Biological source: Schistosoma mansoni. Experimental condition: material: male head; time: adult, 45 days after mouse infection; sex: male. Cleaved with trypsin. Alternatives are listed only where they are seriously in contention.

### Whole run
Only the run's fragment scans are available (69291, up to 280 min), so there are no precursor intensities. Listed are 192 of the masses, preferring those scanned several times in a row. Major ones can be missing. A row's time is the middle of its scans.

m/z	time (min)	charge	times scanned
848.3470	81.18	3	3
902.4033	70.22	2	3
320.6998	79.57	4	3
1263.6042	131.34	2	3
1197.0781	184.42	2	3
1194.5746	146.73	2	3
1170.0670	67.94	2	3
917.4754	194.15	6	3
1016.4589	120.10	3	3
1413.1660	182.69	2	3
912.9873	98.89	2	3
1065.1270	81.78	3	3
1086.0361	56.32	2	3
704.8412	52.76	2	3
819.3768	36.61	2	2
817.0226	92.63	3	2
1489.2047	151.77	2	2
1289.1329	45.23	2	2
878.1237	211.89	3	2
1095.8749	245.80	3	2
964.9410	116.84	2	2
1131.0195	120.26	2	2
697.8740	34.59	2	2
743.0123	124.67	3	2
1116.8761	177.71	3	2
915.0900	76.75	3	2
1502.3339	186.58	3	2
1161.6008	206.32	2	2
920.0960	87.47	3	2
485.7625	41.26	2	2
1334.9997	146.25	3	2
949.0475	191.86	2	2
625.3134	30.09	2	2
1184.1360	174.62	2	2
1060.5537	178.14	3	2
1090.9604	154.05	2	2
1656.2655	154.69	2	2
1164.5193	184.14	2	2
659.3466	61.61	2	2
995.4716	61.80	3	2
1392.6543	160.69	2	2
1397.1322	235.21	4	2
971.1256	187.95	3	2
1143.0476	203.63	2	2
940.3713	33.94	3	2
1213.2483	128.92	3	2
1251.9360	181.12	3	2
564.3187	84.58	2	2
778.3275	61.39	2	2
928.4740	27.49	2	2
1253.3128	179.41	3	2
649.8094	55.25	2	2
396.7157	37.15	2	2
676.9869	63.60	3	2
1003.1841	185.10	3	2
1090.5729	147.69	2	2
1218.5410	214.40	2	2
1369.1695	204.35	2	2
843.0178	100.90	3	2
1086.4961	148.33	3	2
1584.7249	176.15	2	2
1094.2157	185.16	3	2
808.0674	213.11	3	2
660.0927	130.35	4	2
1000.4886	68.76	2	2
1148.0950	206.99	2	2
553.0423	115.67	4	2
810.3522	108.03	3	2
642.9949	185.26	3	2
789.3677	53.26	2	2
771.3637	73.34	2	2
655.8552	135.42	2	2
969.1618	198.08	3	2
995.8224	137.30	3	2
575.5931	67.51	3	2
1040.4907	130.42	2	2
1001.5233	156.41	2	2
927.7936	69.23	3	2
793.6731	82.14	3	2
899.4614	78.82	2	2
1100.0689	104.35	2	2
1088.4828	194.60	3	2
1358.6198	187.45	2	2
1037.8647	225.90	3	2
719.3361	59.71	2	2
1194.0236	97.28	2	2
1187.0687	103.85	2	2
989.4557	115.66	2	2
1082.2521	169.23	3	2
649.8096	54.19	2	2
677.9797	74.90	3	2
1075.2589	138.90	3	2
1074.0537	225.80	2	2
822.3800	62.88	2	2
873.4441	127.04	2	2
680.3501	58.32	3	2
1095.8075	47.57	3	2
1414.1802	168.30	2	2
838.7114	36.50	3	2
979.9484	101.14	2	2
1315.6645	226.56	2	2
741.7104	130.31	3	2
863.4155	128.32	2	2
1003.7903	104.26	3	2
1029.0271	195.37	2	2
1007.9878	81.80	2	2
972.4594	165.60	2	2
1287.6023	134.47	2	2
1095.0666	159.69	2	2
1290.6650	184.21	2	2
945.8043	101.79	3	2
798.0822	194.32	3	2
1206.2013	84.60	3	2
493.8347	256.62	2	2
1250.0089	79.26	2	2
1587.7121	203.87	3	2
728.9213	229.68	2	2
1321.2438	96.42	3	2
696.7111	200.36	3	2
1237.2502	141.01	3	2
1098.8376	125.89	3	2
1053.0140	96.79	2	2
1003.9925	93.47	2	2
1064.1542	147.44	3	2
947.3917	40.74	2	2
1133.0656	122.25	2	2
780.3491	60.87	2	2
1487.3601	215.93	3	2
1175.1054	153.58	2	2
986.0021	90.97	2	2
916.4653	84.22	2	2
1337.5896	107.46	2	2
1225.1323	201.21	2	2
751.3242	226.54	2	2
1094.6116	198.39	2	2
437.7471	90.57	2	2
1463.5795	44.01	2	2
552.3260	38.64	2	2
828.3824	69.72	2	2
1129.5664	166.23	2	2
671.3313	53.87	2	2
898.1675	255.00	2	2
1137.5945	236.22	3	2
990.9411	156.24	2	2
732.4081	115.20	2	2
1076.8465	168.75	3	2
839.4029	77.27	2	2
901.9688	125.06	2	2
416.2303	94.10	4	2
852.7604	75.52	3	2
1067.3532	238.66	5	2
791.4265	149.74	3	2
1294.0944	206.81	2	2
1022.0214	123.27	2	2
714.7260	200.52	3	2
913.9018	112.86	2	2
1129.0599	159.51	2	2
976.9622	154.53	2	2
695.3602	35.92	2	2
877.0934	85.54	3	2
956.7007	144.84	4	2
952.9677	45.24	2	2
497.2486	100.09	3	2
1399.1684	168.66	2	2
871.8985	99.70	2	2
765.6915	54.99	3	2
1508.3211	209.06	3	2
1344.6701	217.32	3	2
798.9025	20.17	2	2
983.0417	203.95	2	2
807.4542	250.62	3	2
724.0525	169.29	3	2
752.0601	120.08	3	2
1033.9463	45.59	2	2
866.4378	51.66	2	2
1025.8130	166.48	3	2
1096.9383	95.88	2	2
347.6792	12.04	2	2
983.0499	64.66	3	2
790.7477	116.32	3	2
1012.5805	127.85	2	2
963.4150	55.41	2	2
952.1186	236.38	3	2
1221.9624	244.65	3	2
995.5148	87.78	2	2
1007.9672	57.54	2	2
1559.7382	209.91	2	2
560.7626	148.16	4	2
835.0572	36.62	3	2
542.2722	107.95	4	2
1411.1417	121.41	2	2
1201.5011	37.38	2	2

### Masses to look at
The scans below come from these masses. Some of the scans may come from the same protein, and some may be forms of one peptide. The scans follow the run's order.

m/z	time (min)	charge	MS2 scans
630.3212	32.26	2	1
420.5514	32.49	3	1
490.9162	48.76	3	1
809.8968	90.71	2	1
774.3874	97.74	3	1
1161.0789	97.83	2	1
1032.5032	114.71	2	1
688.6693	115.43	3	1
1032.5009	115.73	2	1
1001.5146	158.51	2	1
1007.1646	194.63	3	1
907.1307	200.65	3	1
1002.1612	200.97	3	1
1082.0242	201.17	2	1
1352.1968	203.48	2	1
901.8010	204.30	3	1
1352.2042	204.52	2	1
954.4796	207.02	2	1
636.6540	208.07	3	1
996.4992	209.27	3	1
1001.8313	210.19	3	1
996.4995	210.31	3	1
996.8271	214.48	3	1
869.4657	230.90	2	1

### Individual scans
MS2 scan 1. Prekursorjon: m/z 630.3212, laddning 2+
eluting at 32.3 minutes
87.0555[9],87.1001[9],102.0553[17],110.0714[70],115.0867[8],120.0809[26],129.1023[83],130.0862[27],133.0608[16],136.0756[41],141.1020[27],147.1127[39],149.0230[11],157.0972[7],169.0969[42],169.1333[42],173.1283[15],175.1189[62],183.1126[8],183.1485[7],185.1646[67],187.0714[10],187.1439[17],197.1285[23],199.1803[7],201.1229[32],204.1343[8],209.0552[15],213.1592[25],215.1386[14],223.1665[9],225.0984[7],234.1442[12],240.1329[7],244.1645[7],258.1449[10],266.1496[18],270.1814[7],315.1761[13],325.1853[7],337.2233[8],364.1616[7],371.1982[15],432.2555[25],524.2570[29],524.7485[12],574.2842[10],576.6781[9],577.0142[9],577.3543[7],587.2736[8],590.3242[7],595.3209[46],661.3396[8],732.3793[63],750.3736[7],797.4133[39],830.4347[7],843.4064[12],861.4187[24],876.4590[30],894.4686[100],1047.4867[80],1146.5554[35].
Peak identities: 175.1189 -> y(1) +R | 432.2555 -> y(4) +SVA | 595.3209 -> y(5) +Y | 732.3793 -> y(6) +H | 861.4187 -> y(7) +E | 1047.4867 -> y(9) +GE | 1146.5554 -> y(10) +V | 213.1592 -> b(2) +IV | 270.1814 -> b(3) +G | 843.4064 -> y(7)-H2O | 185.1646 -> a(2) | 240.1329 -> int(SVA-H2O) | 258.1449 -> int(SVA) | 102.0553 -> immonium E | 110.0714 -> immonium H | 136.0756 -> immonium Y
Top candidate: IVGEEHYSVAR
Probability: 0.99

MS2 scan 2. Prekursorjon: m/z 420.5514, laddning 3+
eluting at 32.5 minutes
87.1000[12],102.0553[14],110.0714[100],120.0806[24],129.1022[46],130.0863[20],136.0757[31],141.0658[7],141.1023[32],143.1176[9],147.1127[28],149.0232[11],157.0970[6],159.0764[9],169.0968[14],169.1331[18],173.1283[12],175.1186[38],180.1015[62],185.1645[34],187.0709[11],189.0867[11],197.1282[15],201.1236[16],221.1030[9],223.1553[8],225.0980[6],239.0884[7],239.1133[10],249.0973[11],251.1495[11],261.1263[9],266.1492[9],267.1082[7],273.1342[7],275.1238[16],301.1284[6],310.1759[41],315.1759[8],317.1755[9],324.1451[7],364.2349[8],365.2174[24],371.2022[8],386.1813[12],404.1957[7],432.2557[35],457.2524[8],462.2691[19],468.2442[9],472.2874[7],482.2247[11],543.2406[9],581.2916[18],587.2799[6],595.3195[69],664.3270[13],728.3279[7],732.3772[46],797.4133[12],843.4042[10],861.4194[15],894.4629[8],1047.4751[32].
Same neutral mass as scan 1, at another charge and at about the same time. Recurring here: that scan's y(1), y(4), y(5), y(6), y(7) and y(9).
Peak identities: 175.1186 -> y(1) +R | 432.2557 -> y(4) +SVA | 595.3195 -> y(5) +Y | 732.3772 -> y(6) +H | 861.4194 -> y(7) +E | 1047.4751 -> y(9) +GE | 843.4042 -> y(7)-H2O | 185.1645 -> a(2) | 102.0553 -> immonium E | 110.0714 -> immonium H | 136.0757 -> immonium Y
Top candidate: IVGEEHYSVAR
Probability: 0.99

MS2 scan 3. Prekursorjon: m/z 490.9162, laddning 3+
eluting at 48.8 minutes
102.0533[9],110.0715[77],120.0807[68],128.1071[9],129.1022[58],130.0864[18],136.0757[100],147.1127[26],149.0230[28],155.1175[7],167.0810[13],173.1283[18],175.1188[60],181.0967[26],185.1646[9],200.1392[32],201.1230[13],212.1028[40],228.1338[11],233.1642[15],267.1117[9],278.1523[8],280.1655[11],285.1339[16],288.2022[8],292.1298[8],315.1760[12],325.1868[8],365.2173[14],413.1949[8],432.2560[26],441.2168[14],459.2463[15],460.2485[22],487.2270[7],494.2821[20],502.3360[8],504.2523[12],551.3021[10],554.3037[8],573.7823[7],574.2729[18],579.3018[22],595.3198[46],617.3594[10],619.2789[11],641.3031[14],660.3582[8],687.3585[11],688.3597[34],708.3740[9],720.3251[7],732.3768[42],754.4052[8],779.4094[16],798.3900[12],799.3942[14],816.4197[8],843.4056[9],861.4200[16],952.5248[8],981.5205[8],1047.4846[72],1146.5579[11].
Relative to scan 2, this peptide measures about 211.09 Da heavier. Recurring here: scan 2's y(1), y(4), y(5), y(6), y(7) and y(9).
Peak identities: 175.1188 -> y(1) +R | 432.2560 -> y(4) +SVA | 595.3198 -> y(5) +Y | 732.3768 -> y(6) +H | 861.4200 -> y(7) +E | 1047.4846 -> y(9) +GE | 1146.5579 -> y(10) +V | 573.7823 -> y(10)++ | 212.1028 -> b(2) +PN | 325.1868 -> b(3) +I | 843.4056 -> y(7)-H2O | 487.2270 -> y(8)-NH3++ | 200.1392 -> int(NI-CO) | 228.1338 -> int(NI) | 110.0715 -> immonium H | 136.0757 -> immonium Y
Top candidate: PNIVGEEHYSVAR
Probability: 0.99

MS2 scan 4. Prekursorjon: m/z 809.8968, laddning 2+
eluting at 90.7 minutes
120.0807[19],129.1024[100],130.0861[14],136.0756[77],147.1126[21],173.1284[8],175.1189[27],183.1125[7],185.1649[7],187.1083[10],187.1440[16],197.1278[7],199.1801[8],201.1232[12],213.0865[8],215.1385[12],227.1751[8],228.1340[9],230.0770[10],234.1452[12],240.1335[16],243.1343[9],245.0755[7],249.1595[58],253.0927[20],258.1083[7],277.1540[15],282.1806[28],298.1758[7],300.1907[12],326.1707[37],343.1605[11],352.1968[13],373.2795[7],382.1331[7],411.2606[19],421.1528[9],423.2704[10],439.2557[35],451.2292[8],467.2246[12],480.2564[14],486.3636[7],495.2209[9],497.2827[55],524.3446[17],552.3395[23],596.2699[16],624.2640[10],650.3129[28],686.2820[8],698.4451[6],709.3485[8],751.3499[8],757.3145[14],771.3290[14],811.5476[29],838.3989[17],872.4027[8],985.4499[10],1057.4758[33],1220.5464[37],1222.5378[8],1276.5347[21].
Peak identities: 175.1189 -> y(1) +R | 497.2827 -> y(5) | 872.4027 -> y(8) +MN[Deamidated]E | 1057.4758 -> y(10) +GQ | 1220.5464 -> y(11) +Y | 187.1083 -> b(2) +VS | 300.1907 -> b(3) +L | 480.2564 -> y(5)-NH3 | 751.3499 -> y(14)-H2O++ | 282.1806 -> b(3)-H2O | 136.0756 -> immonium Y
Top candidate: VSLVYGQMN[Deamidated]EPPGAR
Probability: 0.75
Also possible: VSLVYGQ[Deamidated]MNEPPGAR - 0.05

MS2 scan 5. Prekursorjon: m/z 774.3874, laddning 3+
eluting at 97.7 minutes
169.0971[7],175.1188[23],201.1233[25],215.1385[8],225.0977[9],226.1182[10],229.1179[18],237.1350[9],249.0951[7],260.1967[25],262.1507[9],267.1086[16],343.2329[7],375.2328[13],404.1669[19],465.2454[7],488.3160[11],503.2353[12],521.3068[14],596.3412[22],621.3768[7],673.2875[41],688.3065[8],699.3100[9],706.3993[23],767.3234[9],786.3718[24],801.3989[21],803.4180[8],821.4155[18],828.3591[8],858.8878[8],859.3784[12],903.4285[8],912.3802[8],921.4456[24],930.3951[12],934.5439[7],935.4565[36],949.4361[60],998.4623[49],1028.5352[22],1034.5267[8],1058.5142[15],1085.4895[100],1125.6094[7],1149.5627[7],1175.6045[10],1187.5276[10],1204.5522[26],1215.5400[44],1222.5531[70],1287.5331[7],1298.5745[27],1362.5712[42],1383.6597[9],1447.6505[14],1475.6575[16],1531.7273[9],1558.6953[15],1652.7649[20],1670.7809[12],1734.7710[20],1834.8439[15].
Peak identities: 260.1967 -> y(2) +LK | 673.2875 -> b(6) | 786.3718 -> b(7) +L | 949.4361 -> b(8) +Y | 1215.5400 -> b(10) +HE | 1362.5712 -> b(11) +M[Oxidation] | 1475.6575 -> b(12) +I | 1734.7710 -> b(15) +TTG | 1298.5745 -> b(11)-CH4SO | 1558.6953 -> b(13)-H2O | 1670.7809 -> b(15)-CH4SO | 858.8878 -> b(15)-H2O++ | 859.3784 -> b(15)-NH3++ | 921.4456 -> a(8)
Top candidate: TREGNDLYHEM[Oxidation]ITTGVIDLK
Probability: 0.90
Likely interfering peptide: AGALDHDSYNQDVNDSMLISR/3 at m/z 774.35, with 175.1188 -> y(1) | 262.1507 -> y(2) | 375.2328 -> y(3) | 488.3160 -> y(4) | 821.4155 -> y(7) | 930.3951 -> b(9) | 935.4565 -> y(8) | 1034.5267 -> y(9) | 1149.5627 -> y(10)

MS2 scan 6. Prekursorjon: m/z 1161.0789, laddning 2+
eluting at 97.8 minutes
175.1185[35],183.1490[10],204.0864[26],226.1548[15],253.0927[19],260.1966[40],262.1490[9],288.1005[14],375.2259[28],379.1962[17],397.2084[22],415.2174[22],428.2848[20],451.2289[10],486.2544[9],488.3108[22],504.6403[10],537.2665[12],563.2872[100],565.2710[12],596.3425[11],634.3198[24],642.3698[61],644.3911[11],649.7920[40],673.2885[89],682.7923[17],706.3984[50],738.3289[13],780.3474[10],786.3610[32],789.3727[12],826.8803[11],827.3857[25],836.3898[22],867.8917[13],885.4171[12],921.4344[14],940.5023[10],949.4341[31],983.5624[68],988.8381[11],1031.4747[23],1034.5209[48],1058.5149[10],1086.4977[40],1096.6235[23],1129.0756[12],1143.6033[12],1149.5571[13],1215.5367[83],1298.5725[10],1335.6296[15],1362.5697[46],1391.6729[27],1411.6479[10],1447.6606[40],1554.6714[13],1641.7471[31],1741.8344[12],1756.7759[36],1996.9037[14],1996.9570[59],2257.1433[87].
Same neutral mass as scan 5, in a different charge state and at about the same time. The peaks in common include scan 5's b(6), b(7), b(8), b(10), b(11) and y(2).
Peak identities: 260.1966 -> y(2) +LK | 375.2259 -> y(3) +D | 488.3108 -> y(4) +I | 644.3911 -> y(6) +GV | 673.2885 -> b(6) | 786.3610 -> b(7) +L | 949.4341 -> b(8) +Y | 1086.4977 -> b(9) +H | 1215.5367 -> b(10) +E | 1362.5697 -> b(11) +M[Oxidation] | 738.3289 -> b(12)++ +I | 867.8917 -> b(15)++ +TTG | 1031.4747 -> b(18)++ +VID | 1298.5725 -> b(11)-CH4SO | 1411.6479 -> b(12)-CH4SO | 780.3474 -> b(13)-NH3++ | 921.4344 -> a(8) | 1129.0756 -> precursor-CH4SO++
Top candidate: TREGNDLYHEM[Oxidation]ITTGVIDLK
Probability: 0.99

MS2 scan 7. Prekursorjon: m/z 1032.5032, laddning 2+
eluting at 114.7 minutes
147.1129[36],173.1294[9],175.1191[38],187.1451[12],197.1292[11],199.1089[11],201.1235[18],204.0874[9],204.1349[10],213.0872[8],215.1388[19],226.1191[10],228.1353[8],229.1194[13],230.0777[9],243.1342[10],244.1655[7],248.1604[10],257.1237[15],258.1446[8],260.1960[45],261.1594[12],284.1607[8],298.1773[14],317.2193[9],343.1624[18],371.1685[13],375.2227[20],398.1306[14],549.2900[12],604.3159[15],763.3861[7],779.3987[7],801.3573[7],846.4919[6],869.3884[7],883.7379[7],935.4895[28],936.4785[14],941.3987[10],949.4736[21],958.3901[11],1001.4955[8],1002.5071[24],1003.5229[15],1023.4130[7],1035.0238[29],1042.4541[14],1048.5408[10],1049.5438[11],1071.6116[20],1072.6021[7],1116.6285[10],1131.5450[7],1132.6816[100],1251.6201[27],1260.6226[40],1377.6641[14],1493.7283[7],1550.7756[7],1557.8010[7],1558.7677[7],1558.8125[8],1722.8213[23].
Against scan 6, the neutral mass is about 257.15 Da lighter. Shared peaks include scan 6's y(2) and y(3). Shifted by that mass: scan 6's b(10) to 958.3901 (b(8) here).
Peak identities: 147.1129 -> y(1) +K | 260.1960 -> y(2) +L | 375.2227 -> y(3) +D | 846.4919 -> y(8) | 958.3901 -> b(8) | 398.1306 -> b(4)-H2O
Top candidate: EGNDLYHEM[Oxidation]ITTGVIDLK
Probability: 0.90

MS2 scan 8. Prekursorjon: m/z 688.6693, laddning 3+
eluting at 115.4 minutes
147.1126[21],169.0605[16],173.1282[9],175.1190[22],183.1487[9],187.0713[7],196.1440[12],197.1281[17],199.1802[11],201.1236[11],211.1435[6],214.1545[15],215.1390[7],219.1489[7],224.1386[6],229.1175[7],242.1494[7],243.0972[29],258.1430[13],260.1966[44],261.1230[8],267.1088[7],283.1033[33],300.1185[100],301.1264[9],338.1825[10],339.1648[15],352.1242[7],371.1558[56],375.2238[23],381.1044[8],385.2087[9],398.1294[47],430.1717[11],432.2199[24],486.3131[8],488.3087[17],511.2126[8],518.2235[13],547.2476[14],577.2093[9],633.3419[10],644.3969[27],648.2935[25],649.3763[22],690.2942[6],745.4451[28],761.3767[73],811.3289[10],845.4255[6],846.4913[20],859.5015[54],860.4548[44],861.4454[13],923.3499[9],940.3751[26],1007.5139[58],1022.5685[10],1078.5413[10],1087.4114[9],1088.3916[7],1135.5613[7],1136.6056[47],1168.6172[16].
The same neutral mass as scan 7, in a different charge state. Recurring here: scan 7's y(1), y(2), y(3) and y(8).
Peak identities: 147.1126 -> y(1) +K | 260.1966 -> y(2) +L | 375.2238 -> y(3) +D | 488.3087 -> y(4) +I | 644.3969 -> y(6) +GV | 745.4451 -> y(7) +T | 846.4913 -> y(8) +T | 187.0713 -> b(2) +EG | 169.0605 -> b(2)-H2O | 283.1033 -> b(3)-H2O | 398.1294 -> b(4)-H2O | 511.2126 -> b(5)-H2O | 811.3289 -> b(7)-H2O | 940.3751 -> b(8)-H2O | 1087.4114 -> b(9)-H2O | 1088.3916 -> b(9)-NH3 | 258.1430 -> int(TGV) | 385.2087 -> int(GVID) | 430.1717 -> int(YHE) | 577.2093 -> int(YHEM[Oxidation])
Top candidate: EGNDLYHEM[Oxidation]ITTGVIDLK
Probability: 0.90

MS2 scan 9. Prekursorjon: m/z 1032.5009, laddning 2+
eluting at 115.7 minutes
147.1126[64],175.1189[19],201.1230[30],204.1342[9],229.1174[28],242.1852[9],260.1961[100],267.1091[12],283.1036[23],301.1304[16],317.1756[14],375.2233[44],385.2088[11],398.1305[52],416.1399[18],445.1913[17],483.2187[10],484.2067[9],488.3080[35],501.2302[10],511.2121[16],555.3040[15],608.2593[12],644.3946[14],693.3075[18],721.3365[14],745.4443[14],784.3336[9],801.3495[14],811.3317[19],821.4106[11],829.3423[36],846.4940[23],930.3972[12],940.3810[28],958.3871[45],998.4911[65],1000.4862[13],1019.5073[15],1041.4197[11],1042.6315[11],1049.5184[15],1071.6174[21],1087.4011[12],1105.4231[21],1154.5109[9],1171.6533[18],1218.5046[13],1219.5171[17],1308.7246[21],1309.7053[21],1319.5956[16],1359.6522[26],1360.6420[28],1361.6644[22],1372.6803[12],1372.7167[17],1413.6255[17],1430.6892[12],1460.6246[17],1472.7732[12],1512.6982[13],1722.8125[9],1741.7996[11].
The same neutral mass as scan 8, at another charge and at about the same time. The peaks in common include scan 8's y(1), y(2), y(3), y(4), y(6), y(7) and y(8).
Peak identities: 147.1126 -> y(1) +K | 260.1961 -> y(2) +L | 375.2233 -> y(3) +D | 488.3080 -> y(4) +I | 644.3946 -> y(6) +GV | 745.4443 -> y(7) +T | 846.4940 -> y(8) +T | 1372.7167 -> y(12) | 416.1399 -> b(4) | 829.3423 -> b(7) +LYH | 958.3871 -> b(8) +E | 1105.4231 -> b(9) +M[Oxidation] | 1218.5046 -> b(10) +I | 242.1852 -> y(2)-H2O | 1171.6533 -> y(11)-CH4SO | 283.1036 -> b(3)-H2O | 398.1305 -> b(4)-H2O | 511.2121 -> b(5)-H2O | 811.3317 -> b(7)-H2O | 940.3810 -> b(8)-H2O | 1041.4197 -> b(9)-CH4SO | 1154.5109 -> b(10)-CH4SO | 1413.6255 -> b(13)-CH4SO | 1512.6982 -> b(14)-CH4SO | 801.3495 -> a(7) | 930.3972 -> a(8) | 201.1230 -> int(DL-CO) | 229.1174 -> int(DL) | 267.1091 -> int(HE) | 301.1304 -> int(YH) | 385.2088 -> int(GVID) | 1219.5171 -> b(10) iso1
Top candidate: EGNDLYHEM[Oxidation]ITTGVIDLK
Probability: 0.99

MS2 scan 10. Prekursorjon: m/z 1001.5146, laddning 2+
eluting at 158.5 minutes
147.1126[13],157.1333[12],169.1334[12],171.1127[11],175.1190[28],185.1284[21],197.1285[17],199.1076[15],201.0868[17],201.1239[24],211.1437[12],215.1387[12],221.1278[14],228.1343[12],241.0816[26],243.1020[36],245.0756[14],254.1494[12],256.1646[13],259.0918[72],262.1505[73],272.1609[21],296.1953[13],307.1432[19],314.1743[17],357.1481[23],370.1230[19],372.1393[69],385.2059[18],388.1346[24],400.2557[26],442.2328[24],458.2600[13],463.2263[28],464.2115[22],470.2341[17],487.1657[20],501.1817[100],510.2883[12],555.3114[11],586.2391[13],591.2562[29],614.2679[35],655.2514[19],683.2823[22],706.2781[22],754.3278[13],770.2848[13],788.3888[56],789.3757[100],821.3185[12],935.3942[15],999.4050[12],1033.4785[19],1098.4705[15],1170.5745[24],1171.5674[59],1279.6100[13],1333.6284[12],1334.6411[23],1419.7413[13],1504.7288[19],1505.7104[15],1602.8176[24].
Peak identities: 175.1190 -> y(1) +R | 262.1505 -> y(2) +S | 464.2115 -> y(4) +SN[Deamidated] | 789.3757 -> y(7) +PLD | 1171.5674 -> y(11) | 1334.6411 -> y(12) +Y | 1504.7288 -> y(14) +GI | 185.1284 -> b(2) +AI | 256.1646 -> b(3) +A | 385.2059 -> b(4) +E | 555.3114 -> b(6) +LG | 157.1333 -> a(2)
Top candidate: AIAELGIYPAVDPLDSN[Deamidated]SR
Probability: 0.95

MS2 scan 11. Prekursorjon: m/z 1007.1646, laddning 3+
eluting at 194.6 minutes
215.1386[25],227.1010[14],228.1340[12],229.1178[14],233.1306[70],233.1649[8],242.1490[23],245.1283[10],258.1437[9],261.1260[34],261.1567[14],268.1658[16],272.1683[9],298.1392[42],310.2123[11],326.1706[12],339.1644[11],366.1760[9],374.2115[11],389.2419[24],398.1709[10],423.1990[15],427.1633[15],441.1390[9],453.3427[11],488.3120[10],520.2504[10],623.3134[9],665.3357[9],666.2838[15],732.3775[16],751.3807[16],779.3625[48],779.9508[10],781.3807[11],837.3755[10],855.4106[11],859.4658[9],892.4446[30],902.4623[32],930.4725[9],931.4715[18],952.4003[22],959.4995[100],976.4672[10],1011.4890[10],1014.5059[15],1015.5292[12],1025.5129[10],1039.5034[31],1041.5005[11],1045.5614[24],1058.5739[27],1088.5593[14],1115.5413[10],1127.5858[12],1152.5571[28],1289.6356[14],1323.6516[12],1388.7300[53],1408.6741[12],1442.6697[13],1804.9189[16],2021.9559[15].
Peak identities: 389.2419 -> y(3) +LEK | 488.3120 -> y(4) +V | 732.3775 -> y(6) +ED | 959.4995 -> y(9) +GGI | 1058.5739 -> y(10) +V | 1323.6516 -> y(24)++ | 261.1260 -> b(2) +M[Oxidation]I | 374.2115 -> b(3) +I | 1039.5034 -> b(9) | 520.2504 -> b(9)++ | 1152.5571 -> b(10) +I | 258.1437 -> y(2)-H2O | 310.2123 -> b(3)-CH4SO | 233.1306 -> a(2) | 1011.4890 -> a(9) | 228.1340 -> int(GGI) | 298.1392 -> int(PEA) | 366.1760 -> int(LDH)
Top candidate: M[Oxidation]IINGELDHIPEAAFFM[Oxidation]VGGIEDVLEK
Probability: 0.90

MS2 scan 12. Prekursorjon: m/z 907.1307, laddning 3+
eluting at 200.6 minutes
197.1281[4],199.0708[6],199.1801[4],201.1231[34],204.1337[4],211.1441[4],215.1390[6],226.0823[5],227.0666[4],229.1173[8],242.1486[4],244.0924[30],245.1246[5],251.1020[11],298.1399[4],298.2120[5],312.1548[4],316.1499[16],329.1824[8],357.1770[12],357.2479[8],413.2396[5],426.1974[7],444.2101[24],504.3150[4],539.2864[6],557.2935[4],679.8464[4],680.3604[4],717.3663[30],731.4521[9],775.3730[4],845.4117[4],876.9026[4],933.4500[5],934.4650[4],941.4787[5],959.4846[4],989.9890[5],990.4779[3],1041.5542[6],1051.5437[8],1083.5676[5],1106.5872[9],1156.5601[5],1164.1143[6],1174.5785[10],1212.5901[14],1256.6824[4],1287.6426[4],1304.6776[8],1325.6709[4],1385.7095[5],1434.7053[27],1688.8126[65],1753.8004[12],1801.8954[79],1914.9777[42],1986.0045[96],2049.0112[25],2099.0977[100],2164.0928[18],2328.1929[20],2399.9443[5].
Peak identities: 731.4521 -> y(6) | 1304.6776 -> y(11) | 717.3663 -> y(12)++ +E | 876.9026 -> y(15)++ +GM[Oxidation]D | 933.4500 -> y(16)++ +L | 989.9890 -> y(17)++ +I | 201.1231 -> b(2) +SL | 329.1824 -> b(3) +Q | 444.2101 -> b(4) +D | 557.2935 -> b(5) +I | 245.1246 -> y(2)-NH3 | 1174.5785 -> y(10)-NH3 | 1287.6426 -> y(11)-NH3 | 1688.8126 -> y(15)-CH4SO | 1801.8954 -> y(16)-CH4SO | 1914.9777 -> y(17)-CH4SO | 1986.0045 -> y(18)-CH4SO | 2099.0977 -> y(19)-CH4SO | 312.1548 -> b(3)-NH3 | 426.1974 -> b(4)-H2O | 539.2864 -> b(5)-H2O
Top candidate: SLQDIIAILGM[Oxidation]DELSEEDRLTVSR
Probability: 0.90

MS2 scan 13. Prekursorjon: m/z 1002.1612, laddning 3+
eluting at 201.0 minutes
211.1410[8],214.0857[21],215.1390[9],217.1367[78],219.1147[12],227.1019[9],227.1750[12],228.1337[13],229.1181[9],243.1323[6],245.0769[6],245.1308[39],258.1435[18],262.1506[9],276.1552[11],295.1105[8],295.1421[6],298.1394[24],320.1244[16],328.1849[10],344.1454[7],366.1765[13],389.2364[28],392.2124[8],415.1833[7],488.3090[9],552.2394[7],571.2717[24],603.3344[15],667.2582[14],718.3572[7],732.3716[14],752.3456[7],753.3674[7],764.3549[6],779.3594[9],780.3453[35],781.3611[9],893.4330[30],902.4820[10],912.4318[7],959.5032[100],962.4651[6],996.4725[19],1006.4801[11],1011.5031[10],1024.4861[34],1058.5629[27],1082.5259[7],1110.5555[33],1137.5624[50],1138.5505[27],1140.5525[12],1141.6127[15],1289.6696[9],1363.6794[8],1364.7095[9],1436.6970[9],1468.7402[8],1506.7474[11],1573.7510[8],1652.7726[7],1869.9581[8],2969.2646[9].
Compared with scan 11, this peptide measures about 15.01 Da lighter. Shared peaks include that scan's y(3), y(4), y(6), y(9) and y(10). Moved by the same mass: that scan's b(9) to 1024.4861, b(10) to 1137.5624.
Peak identities: 276.1552 -> y(2) +EK | 389.2364 -> y(3) +L | 488.3090 -> y(4) +V | 603.3344 -> y(5) +D | 732.3716 -> y(6) +E | 902.4820 -> y(8) +GI | 959.5032 -> y(9) +G | 1058.5629 -> y(10) +V | 245.1308 -> b(2) +MI | 1024.4861 -> b(9) | 1137.5624 -> b(10) +I | 1363.6794 -> b(12) +PE | 753.3674 -> b(14)++ +AA | 1652.7726 -> b(15) +F | 258.1435 -> y(2)-H2O | 1141.6127 -> y(11)-CH4SO | 1006.4801 -> b(9)-H2O | 217.1367 -> a(2) | 996.4725 -> precursor-NH3+++ | 215.1390 -> int(EL-CO) | 219.1147 -> int(AF) | 227.1019 -> int(PE) | 227.1750 -> int(II) | 228.1337 -> int(GGI) | 229.1181 -> int(IN[Deamidated]) | 243.1323 -> int(EL) | 245.0769 -> int(ED) | 295.1105 -> int(FM[Oxidation]) | 295.1421 -> int(FF) | 298.1394 -> int(PEA) | 328.1849 -> int(DVL) | 344.1454 -> int(EDV) | 366.1765 -> int(LDH) | 415.1833 -> int(IN[Deamidated]GE)
Top candidate: MIIN[Deamidated]GELDHIPEAAFFM[Oxidation]VGGIEDVLEK
Probability: 0.90

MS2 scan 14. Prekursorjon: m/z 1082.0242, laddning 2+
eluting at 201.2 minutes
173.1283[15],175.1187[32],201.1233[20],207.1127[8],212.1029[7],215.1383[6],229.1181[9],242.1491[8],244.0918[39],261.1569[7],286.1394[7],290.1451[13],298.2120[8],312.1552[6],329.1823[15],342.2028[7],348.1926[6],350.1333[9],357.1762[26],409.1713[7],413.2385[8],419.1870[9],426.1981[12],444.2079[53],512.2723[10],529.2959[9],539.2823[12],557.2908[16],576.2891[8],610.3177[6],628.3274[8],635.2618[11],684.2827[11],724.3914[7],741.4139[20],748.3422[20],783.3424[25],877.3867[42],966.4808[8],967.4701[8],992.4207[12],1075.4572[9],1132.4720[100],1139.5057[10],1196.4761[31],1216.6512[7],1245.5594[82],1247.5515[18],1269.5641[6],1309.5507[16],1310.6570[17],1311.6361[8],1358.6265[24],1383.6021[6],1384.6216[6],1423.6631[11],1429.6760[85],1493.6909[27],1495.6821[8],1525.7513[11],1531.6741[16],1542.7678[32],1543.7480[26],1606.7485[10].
Compared with scan 12, the neutral mass is about 556.34 Da lighter. The peaks in common include scan 12's b(2), b(3), b(4) and b(5). Moved by the same mass: scan 12's y(6) to 175.1187 (y(1) here), y(11) to 748.3422 (y(6) here).
Peak identities: 175.1187 -> y(1) +R | 290.1451 -> y(2) +D | 419.1870 -> y(3) +E | 635.2618 -> y(5) +SE | 748.3422 -> y(6) +L | 877.3867 -> y(7) +E | 992.4207 -> y(8) +D | 1196.4761 -> y(10) +GM[Oxidation] | 1309.5507 -> y(11) +L | 1493.6909 -> y(13) +AI | 1606.7485 -> y(14) +I | 201.1233 -> b(2) +SL | 329.1823 -> b(3) +Q | 444.2079 -> b(4) +D | 557.2908 -> b(5) +I | 741.4139 -> b(7) +IA | 1075.4572 -> y(9)-CH4SO | 1132.4720 -> y(10)-CH4SO | 1245.5594 -> y(11)-CH4SO | 1429.6760 -> y(13)-CH4SO | 1542.7678 -> y(14)-CH4SO | 312.1552 -> b(3)-NH3 | 426.1981 -> b(4)-H2O | 539.2823 -> b(5)-H2O | 724.3914 -> b(7)-NH3 | 173.1283 -> a(2) | 529.2959 -> a(5) | 298.2120 -> int(IIA) | 342.2028 -> int(DII) | 357.1762 -> int(LQD) | 413.2385 -> int(DIIA)
Top candidate: SLQDIIAILGM[Oxidation]DELSEEDR
Probability: 0.99

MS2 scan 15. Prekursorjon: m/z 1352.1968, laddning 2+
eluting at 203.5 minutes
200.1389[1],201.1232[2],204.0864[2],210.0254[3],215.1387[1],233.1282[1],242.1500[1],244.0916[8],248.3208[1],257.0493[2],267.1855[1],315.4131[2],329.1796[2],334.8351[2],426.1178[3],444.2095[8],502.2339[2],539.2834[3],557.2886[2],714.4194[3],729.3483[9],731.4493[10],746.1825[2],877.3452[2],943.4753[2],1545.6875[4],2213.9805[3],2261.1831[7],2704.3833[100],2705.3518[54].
Relative to scan 12, the neutral mass is about 15.99 Da lighter. Recurring here: scan 12's b(2), b(3), b(4), b(5) and y(6).
Peak identities: 731.4493 -> y(6) | 201.1232 -> b(2) +SL | 329.1796 -> b(3) +Q | 444.2095 -> b(4) +D | 557.2886 -> b(5) +I | 714.4194 -> y(6)-NH3 | 539.2834 -> b(5)-H2O
Top candidate: SLQDIIAILGMDELSEEDRLTVSR
Probability: 0.60

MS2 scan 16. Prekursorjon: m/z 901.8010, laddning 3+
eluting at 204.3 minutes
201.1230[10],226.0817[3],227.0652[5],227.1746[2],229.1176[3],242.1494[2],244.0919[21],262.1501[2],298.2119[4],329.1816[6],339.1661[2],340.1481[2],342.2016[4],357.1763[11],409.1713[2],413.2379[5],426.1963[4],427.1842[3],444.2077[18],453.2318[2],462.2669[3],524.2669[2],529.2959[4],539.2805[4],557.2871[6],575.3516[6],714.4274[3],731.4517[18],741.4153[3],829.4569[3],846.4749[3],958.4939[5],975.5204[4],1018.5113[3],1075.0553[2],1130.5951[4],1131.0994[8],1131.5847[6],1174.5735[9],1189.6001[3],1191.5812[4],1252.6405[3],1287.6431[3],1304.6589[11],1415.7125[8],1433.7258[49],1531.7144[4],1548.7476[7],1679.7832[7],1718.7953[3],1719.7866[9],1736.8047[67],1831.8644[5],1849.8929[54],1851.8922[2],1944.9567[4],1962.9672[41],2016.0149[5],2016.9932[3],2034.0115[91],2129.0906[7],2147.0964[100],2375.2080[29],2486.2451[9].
Against scan 12, this peptide measures about 15.99 Da lighter. Shared peaks include scan 12's b(2), b(3), b(4), b(5) and y(6).
Peak identities: 262.1501 -> y(2) +SR | 462.2669 -> y(4) +TV | 575.3516 -> y(5) +L | 731.4517 -> y(6) +R | 846.4749 -> y(7) +D | 975.5204 -> y(8) +E | 1433.7258 -> y(12) | 1548.7476 -> y(13) +D | 1679.7832 -> y(14) +M | 1736.8047 -> y(15) +G | 1849.8929 -> y(16) +L | 1962.9672 -> y(17) +I | 2034.0115 -> y(18) +A | 2147.0964 -> y(19) +I | 1130.5951 -> y(20)++ +I | 2375.2080 -> y(21) +D | 201.1230 -> b(2) +SL | 329.1816 -> b(3) +Q | 444.2077 -> b(4) +D | 557.2871 -> b(5) +I | 741.4153 -> b(7) +IA | 714.4274 -> y(6)-NH3 | 829.4569 -> y(7)-NH3 | 958.4939 -> y(8)-NH3 | 1174.5735 -> y(10)-NH3 | 1287.6431 -> y(11)-NH3 | 1415.7125 -> y(12)-H2O | 1531.7144 -> y(13)-NH3 | 1718.7953 -> y(15)-H2O | 1719.7866 -> y(15)-NH3 | 1944.9567 -> y(17)-H2O | 2016.0149 -> y(18)-H2O | 2016.9932 -> y(18)-NH3 | 2129.0906 -> y(19)-H2O | 2486.2451 -> y(22)-NH3 | 426.1963 -> b(4)-H2O | 427.1842 -> b(4)-NH3 | 539.2805 -> b(5)-H2O | 529.2959 -> a(5) | 227.1746 -> int(II) | 229.1176 -> int(DI) | 242.1494 -> int(LQ) | 244.0919 -> int(QD) | 298.2119 -> int(IIA) | 342.2016 -> int(DII) | 357.1763 -> int(LQD) | 413.2379 -> int(DIIA) | 1131.0994 -> y(20)++ iso1
Top candidate: SLQDIIAILGMDELSEEDRLTVSR
Probability: 0.99

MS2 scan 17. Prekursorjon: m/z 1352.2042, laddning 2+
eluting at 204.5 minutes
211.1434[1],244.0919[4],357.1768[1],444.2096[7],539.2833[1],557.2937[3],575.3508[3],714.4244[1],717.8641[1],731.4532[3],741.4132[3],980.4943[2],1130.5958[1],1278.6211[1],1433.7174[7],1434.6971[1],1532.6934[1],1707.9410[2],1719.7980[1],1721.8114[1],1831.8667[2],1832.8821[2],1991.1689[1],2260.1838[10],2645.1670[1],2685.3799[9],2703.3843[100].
The same neutral mass as scan 16, in a different charge state and at about the same time. Recurring here: scan 16's b(4), b(5), b(7), y(5), y(6), y(12) and y(20)++.
Peak identities: 575.3508 -> y(5) | 731.4532 -> y(6) +R | 1433.7174 -> y(12) | 2260.1838 -> y(20) | 1130.5958 -> y(20)++ | 444.2096 -> b(4) | 557.2937 -> b(5) +I | 741.4132 -> b(7) +IA | 714.4244 -> y(6)-NH3 | 1719.7980 -> y(15)-NH3 | 1832.8821 -> y(16)-NH3 | 539.2833 -> b(5)-H2O | 2703.3843 -> precursor | 357.1768 -> int(LQD)
Top candidate: SLQDIIAILGMDELSEEDRLTVSR
Probability: 0.90

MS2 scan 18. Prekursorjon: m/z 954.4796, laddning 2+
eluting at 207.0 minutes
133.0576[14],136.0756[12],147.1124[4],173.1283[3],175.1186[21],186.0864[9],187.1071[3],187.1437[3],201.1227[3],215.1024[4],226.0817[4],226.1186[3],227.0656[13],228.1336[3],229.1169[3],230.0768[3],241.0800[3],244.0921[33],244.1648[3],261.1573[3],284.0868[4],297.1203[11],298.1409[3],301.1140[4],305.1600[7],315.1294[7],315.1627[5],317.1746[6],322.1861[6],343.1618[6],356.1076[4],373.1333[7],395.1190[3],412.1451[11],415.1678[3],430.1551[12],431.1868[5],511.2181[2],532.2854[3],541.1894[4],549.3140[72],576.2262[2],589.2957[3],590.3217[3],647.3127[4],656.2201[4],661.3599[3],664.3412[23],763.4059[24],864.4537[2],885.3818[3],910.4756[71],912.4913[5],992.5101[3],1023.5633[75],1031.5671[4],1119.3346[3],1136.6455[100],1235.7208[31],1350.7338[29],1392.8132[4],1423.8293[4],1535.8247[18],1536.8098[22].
Peak identities: 175.1186 -> y(1) +R | 322.1861 -> y(2) +F | 549.3140 -> y(4) +NI | 664.3412 -> y(5) +D | 763.4059 -> y(6) +V | 910.4756 -> y(7) +F | 1023.5633 -> y(8) +L | 1136.6455 -> y(9) +L | 1235.7208 -> y(10) +V | 1350.7338 -> y(11) +D | 1535.8247 -> y(13) +GQ | 244.0921 -> b(2) +DQ | 373.1333 -> b(3) +E | 430.1551 -> b(4) +G | 885.3818 -> b(8) | 305.1600 -> y(2)-NH3 | 532.2854 -> y(4)-NH3 | 647.3127 -> y(5)-NH3 | 226.0817 -> b(2)-H2O | 227.0656 -> b(2)-NH3 | 356.1076 -> b(3)-NH3 | 412.1451 -> b(4)-H2O | 541.1894 -> b(5)-NH3 | 656.2201 -> b(6)-NH3 | 186.0864 -> int(GQ) | 187.1071 -> int(DV-CO) | 215.1024 -> int(DV) | 228.1336 -> int(NI) | 230.0768 -> int(DN) | 261.1573 -> int(LF) | 297.1203 -> int(QEG-H2O) | 301.1140 -> int(GQD) | 315.1294 -> int(QEG) | 343.1618 -> int(QDV)
Top candidate: DQEGQDVLLFVDNIFR
Probability: 0.99

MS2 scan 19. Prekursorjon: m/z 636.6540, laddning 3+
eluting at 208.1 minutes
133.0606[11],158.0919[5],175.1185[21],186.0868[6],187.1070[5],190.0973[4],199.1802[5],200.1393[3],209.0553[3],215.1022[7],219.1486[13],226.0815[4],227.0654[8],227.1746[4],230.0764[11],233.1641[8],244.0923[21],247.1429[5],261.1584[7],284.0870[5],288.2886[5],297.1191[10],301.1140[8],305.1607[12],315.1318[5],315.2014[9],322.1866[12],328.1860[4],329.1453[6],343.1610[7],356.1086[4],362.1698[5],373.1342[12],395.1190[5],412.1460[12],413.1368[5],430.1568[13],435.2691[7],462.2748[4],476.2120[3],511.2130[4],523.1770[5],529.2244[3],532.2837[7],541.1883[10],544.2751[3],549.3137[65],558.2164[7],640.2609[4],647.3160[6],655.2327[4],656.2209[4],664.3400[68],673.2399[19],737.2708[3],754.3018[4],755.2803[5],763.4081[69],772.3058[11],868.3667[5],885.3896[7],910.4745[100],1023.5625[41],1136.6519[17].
Same neutral mass as scan 18, in a different charge state. Shared peaks include scan 18's y(1), y(2), y(4), y(5), y(6), y(7), y(8) and y(9).
Peak identities: 175.1185 -> y(1) +R | 322.1866 -> y(2) +F | 435.2691 -> y(3) +I | 549.3137 -> y(4) +N | 664.3400 -> y(5) +D | 763.4081 -> y(6) +V | 910.4745 -> y(7) +F | 1023.5625 -> y(8) +L | 1136.6519 -> y(9) +L | 244.0923 -> b(2) +DQ | 373.1342 -> b(3) +E | 430.1568 -> b(4) +G | 558.2164 -> b(5) +Q | 673.2399 -> b(6) +D | 772.3058 -> b(7) +V | 885.3896 -> b(8) +L | 158.0919 -> y(1)-NH3 | 305.1607 -> y(2)-NH3 | 532.2837 -> y(4)-NH3 | 647.3160 -> y(5)-NH3 | 226.0815 -> b(2)-H2O | 227.0654 -> b(2)-NH3 | 356.1086 -> b(3)-NH3 | 412.1460 -> b(4)-H2O | 541.1883 -> b(5)-NH3 | 655.2327 -> b(6)-H2O | 656.2209 -> b(6)-NH3 | 754.3018 -> b(7)-H2O | 755.2803 -> b(7)-NH3 | 868.3667 -> b(8)-NH3 | 186.0868 -> int(GQ) | 187.1070 -> int(DV-CO) | 199.1802 -> int(LL-CO) | 215.1022 -> int(DV) | 219.1486 -> int(FV-CO) | 227.1746 -> int(LL) | 230.0764 -> int(DN) | 233.1641 -> int(LF-CO) | 247.1429 -> int(FV) | 261.1584 -> int(LF) | 297.1191 -> int(QEG-H2O) | 301.1140 -> int(GQD) | 315.1318 -> int(QEG) | 328.1860 -> int(DVL) | 329.1453 -> int(VDN) | 343.1610 -> int(QDV) | 362.1698 -> int(FVD) | 476.2120 -> int(FVDN)
Top candidate: DQEGQDVLLFVDNIFR
Probability: 0.98

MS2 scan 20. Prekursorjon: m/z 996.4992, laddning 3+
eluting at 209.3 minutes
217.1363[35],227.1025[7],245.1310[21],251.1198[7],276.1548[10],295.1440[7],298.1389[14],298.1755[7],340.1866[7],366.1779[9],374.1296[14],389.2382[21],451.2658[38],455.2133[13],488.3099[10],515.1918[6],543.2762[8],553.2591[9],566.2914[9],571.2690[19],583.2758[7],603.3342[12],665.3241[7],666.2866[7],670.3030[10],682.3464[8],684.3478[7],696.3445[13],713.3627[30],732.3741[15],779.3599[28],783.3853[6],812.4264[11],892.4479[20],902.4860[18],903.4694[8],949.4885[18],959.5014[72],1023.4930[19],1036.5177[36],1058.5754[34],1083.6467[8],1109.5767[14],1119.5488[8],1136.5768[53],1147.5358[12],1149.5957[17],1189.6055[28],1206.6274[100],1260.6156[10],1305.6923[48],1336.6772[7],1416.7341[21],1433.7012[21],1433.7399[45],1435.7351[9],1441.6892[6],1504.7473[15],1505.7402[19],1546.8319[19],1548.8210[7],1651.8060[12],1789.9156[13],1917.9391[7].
Relative to scan 11, this peptide measures about 32.00 Da lighter. Recurring here: that scan's y(3), y(4), y(6), y(9) and y(10).
Peak identities: 276.1548 -> y(2) +EK | 389.2382 -> y(3) +L | 488.3099 -> y(4) +V | 603.3342 -> y(5) +D | 732.3741 -> y(6) +E | 902.4860 -> y(8) +GI | 959.5014 -> y(9) +G | 1058.5754 -> y(10) +V | 1189.6055 -> y(11) +M | 1336.6772 -> y(12) +F | 245.1310 -> b(2) +MI | 1023.4930 -> b(9) | 1136.5768 -> b(10) +I | 1433.7012 -> b(13) +PEA | 1504.7473 -> b(14) +A | 1651.8060 -> b(15) +F | 1119.5488 -> b(10)-NH3 | 217.1363 -> a(2) | 298.1389 -> int(PEA) | 340.1866 -> int(IPE) | 366.1779 -> int(LDH) | 1505.7402 -> b(14) iso1
Top candidate: MIINGELDHIPEAAFFMVGGIEDVLEK
Probability: 0.99

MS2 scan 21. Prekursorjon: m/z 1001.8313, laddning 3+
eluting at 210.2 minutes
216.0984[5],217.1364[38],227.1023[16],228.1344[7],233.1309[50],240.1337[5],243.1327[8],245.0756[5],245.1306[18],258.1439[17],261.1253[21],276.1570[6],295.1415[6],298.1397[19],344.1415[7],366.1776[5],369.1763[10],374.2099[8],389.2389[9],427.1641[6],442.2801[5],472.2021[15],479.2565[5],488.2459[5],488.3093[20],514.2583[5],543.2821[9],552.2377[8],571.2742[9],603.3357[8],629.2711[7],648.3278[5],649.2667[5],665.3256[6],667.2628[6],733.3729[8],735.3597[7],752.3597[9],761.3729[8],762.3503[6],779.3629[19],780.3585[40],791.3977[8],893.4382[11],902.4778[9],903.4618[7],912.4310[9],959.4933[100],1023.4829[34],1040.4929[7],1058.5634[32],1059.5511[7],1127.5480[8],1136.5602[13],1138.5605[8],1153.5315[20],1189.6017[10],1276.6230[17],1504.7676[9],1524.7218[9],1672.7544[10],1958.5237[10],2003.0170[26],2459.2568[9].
Compared with scan 11, the neutral mass is about 16.00 Da lighter. The peaks in common include scan 11's y(3), y(4), y(9) and y(10). Shifted by that mass: scan 11's b(2) to 245.1306, b(9) to 1023.4829, b(10) to 1136.5602.
Peak identities: 276.1570 -> y(2) +EK | 389.2389 -> y(3) +L | 488.3093 -> y(4) +V | 603.3357 -> y(5) +D | 902.4778 -> y(8) +GIE | 959.4933 -> y(9) +G | 1058.5634 -> y(10) +V | 1059.5511 -> y(19)++ | 245.1306 -> b(2) +MI | 1023.4829 -> b(9) | 1136.5602 -> b(10) +I | 1504.7676 -> b(14) | 258.1439 -> y(2)-H2O | 1127.5480 -> b(21)-H2O++ | 217.1364 -> a(2) | 228.1344 -> int(GGI) | 298.1397 -> int(PEA) | 344.1415 -> int(EDV) | 366.1776 -> int(LDH) | 369.1763 -> int(PEAA) | 479.2565 -> int(LDHI)
Top candidate: MIINGELDHIPEAAFFM[Oxidation]VGGIEDVLEK
Probability: 0.80
Also possible: M[Oxidation]IINGELDHIPEAAFFMVGGIEDVLEK - 0.10

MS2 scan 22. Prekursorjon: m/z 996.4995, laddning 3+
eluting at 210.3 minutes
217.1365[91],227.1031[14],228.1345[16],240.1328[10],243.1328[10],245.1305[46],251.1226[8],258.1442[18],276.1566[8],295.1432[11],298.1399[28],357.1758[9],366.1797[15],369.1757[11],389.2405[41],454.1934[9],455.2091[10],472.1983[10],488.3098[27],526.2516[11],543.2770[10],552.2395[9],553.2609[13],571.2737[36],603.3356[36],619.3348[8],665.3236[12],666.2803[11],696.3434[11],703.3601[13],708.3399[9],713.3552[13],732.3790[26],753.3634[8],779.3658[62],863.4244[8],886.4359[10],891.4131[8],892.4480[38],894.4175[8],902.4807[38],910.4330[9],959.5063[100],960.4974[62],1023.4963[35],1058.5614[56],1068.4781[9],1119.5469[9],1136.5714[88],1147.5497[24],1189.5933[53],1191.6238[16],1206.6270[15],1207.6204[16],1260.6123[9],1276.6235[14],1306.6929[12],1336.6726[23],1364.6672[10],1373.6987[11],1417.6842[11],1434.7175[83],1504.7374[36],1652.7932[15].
The same precursor as scan 20. Recurring here: that scan's y(4), y(5), y(6), y(8), y(9), y(10), y(11) and y(12).
Peak identities: 276.1566 -> y(2) +EK | 389.2405 -> y(3) +L | 488.3098 -> y(4) +V | 603.3356 -> y(5) +D | 732.3790 -> y(6) +E | 902.4807 -> y(8) +GI | 959.5063 -> y(9) +G | 1058.5614 -> y(10) +V | 1189.5933 -> y(11) +M | 1336.6726 -> y(12) +F | 245.1305 -> b(2) +MI | 886.4359 -> b(8) | 1023.4963 -> b(9) +H | 1136.5714 -> b(10) +I | 1504.7374 -> b(14) | 258.1442 -> y(2)-H2O | 1119.5469 -> b(10)-NH3 | 708.3399 -> b(13)-H2O++ | 217.1365 -> a(2) | 227.1031 -> int(PE) | 228.1345 -> int(IN) | 243.1328 -> int(EL) | 295.1432 -> int(FF) | 298.1399 -> int(PEA) | 357.1758 -> int(GGIE) | 366.1797 -> int(LDH) | 369.1757 -> int(PEAA)
Top candidate: MIINGELDHIPEAAFFMVGGIEDVLEK
Probability: 0.99

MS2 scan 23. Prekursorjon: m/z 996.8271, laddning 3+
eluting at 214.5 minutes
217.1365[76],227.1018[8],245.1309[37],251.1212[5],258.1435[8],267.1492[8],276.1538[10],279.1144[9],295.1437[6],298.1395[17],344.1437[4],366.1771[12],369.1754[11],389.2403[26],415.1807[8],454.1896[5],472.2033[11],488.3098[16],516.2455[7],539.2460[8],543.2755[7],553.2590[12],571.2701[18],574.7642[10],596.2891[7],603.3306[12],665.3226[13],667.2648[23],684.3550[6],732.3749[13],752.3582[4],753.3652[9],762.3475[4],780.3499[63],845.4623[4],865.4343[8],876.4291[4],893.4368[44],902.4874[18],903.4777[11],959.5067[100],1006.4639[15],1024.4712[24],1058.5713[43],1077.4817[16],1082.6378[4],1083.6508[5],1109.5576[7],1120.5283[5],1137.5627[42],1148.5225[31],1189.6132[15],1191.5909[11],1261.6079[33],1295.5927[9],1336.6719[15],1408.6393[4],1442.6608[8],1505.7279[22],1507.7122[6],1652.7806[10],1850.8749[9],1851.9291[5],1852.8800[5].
Relative to scan 22, the neutral mass is about 0.98 Da heavier. Shared peaks include scan 22's y(4), y(5), y(6), y(8), y(9), y(10), y(11) and y(12). Moved by the same mass: that scan's b(9) to 1024.4712, b(10) to 1137.5627, b(14) to 1505.7279.
Peak identities: 276.1538 -> y(2) +EK | 389.2403 -> y(3) +L | 488.3098 -> y(4) +V | 603.3306 -> y(5) +D | 732.3749 -> y(6) +E | 845.4623 -> y(7) +I | 902.4874 -> y(8) +G | 959.5067 -> y(9) +G | 1058.5713 -> y(10) +V | 1189.6132 -> y(11) +M | 1336.6719 -> y(12) +F | 1851.9291 -> y(17) | 245.1309 -> b(2) +MI | 1024.4712 -> b(9) | 1137.5627 -> b(10) +I | 1505.7279 -> b(14) | 753.3652 -> b(14)++ | 1652.7806 -> b(15) +F | 258.1435 -> y(2)-H2O | 1006.4639 -> b(9)-H2O | 1120.5283 -> b(10)-NH3 | 217.1365 -> a(2) | 1109.5576 -> a(10) | 227.1018 -> int(PE) | 251.1212 -> int(FM-CO) | 267.1492 -> int(FF-CO) | 279.1144 -> int(FM) | 295.1437 -> int(FF) | 298.1395 -> int(PEA) | 344.1437 -> int(EDV) | 366.1771 -> int(LDH) | 369.1754 -> int(PEAA) | 415.1807 -> int(IN[Deamidated]GE) | 516.2455 -> int(PEAAF)
Top candidate: MIIN[Deamidated]GELDHIPEAAFFMVGGIEDVLEK
Probability: 0.90

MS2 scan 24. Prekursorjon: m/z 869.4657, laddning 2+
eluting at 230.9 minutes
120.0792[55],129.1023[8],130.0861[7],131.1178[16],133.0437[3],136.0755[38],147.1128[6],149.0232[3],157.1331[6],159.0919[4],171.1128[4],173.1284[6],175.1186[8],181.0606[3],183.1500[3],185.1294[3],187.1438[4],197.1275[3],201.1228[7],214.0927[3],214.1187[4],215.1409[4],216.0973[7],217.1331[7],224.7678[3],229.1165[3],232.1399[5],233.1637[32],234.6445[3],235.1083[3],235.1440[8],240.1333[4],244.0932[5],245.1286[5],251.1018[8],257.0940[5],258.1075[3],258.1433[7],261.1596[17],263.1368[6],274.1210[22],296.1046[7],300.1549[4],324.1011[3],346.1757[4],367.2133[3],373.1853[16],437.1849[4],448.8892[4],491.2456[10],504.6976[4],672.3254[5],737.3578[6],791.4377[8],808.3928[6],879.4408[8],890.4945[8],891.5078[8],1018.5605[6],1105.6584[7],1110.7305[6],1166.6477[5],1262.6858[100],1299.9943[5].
Peak identities: 175.1186 -> y(1) +R | 232.1399 -> y(2) +G | 791.4377 -> y(7) | 1018.5605 -> y(9) +QV | 1262.6858 -> y(11) +PF | 261.1596 -> b(2) +FL | 233.1637 -> a(2) | 171.1128 -> int(VA) | 173.1284 -> int(LS-CO) | 201.1228 -> int(LS) | 216.0973 -> int(SQ) | 217.1331 -> int(PF-CO) | 229.1165 -> int(EV) | 245.1286 -> int(PF) | 300.1549 -> int(VAE) | 373.1853 -> int(QPF) | 120.0792 -> immonium F
Top candidate: FLSQPFQVAEVFIGR
Probability: 0.99

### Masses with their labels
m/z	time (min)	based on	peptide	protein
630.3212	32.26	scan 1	IVGEEHYSVAR	ATP synthase subunit beta (A0A3Q0KEM2)
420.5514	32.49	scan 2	IVGEEHYSVAR	ATP synthase subunit beta (A0A3Q0KEM2)
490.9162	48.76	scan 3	PNIVGEEHYSVAR	ATP synthase subunit beta (A0A3Q0KEM2)
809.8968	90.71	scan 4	VSLVYGQMN[Deamidated]EPPGAR (uncertain)	ATP synthase subunit beta (A0A3Q0KEM2), if the peptide is right
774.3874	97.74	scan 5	TREGNDLYHEM[Oxidation]ITTGVIDLK	ATP synthase subunit beta (A0A3Q0KEM2)
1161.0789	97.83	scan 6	TREGNDLYHEM[Oxidation]ITTGVIDLK	ATP synthase subunit beta (A0A3Q0KEM2)
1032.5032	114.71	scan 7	EGNDLYHEM[Oxidation]ITTGVIDLK	ATP synthase subunit beta (A0A3Q0KEM2)
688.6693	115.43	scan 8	EGNDLYHEM[Oxidation]ITTGVIDLK	ATP synthase subunit beta (A0A3Q0KEM2)
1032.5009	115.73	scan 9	EGNDLYHEM[Oxidation]ITTGVIDLK	ATP synthase subunit beta (A0A3Q0KEM2)
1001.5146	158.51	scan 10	AIAELGIYPAVDPLDSN[Deamidated]SR	ATP synthase subunit beta (A0A3Q0KEM2)
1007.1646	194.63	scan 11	M[Oxidation]IINGELDHIPEAAFFM[Oxidation]VGGIEDVLEK	ATP synthase subunit beta (A0A3Q0KEM2)
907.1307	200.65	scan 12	SLQDIIAILGM[Oxidation]DELSEEDRLTVSR	ATP synthase subunit beta (A0A3Q0KEM2)
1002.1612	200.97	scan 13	MIIN[Deamidated]GELDHIPEAAFFM[Oxidation]VGGIEDVLEK	ATP synthase subunit beta (A0A3Q0KEM2)
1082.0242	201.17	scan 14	SLQDIIAILGM[Oxidation]DELSEEDR	ATP synthase subunit beta (A0A3Q0KEM2)
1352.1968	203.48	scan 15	SLQDIIAILGMDELSEEDRLTVSR (uncertain)	ATP synthase subunit beta (A0A3Q0KEM2), if the peptide is right
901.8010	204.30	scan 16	SLQDIIAILGMDELSEEDRLTVSR	ATP synthase subunit beta (A0A3Q0KEM2)
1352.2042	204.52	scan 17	SLQDIIAILGMDELSEEDRLTVSR	ATP synthase subunit beta (A0A3Q0KEM2)
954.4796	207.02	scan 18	DQEGQDVLLFVDNIFR	ATP synthase subunit beta (A0A3Q0KEM2)
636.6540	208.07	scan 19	DQEGQDVLLFVDNIFR	ATP synthase subunit beta (A0A3Q0KEM2)
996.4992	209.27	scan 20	MIINGELDHIPEAAFFMVGGIEDVLEK	ATP synthase subunit beta (A0A3Q0KEM2)
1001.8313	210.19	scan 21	MIINGELDHIPEAAFFM[Oxidation]VGGIEDVLEK (site uncertain)	ATP synthase subunit beta (A0A3Q0KEM2)
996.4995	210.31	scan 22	MIINGELDHIPEAAFFMVGGIEDVLEK	ATP synthase subunit beta (A0A3Q0KEM2)
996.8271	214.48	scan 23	MIIN[Deamidated]GELDHIPEAAFFMVGGIEDVLEK	ATP synthase subunit beta (A0A3Q0KEM2)
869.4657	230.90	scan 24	FLSQPFQVAEVFIGR	ATP synthase subunit beta (A0A3Q0KEM2)

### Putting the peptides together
- Scans 1, 2, 3, 5, 6, 7, 8, 9, 10, 11, 12, 13, 14, 16, 17, 18, 19, 20, 21, 22, 23 and 24: 10 peptides of ATP synthase subunit beta (A0A3Q0KEM2). These scans cover residues 229-248, 284-299, 377-395, 399-411, 422-445, 452-466 and 482-508 of its 517 residues. Scans 4 and 15 may belong here too.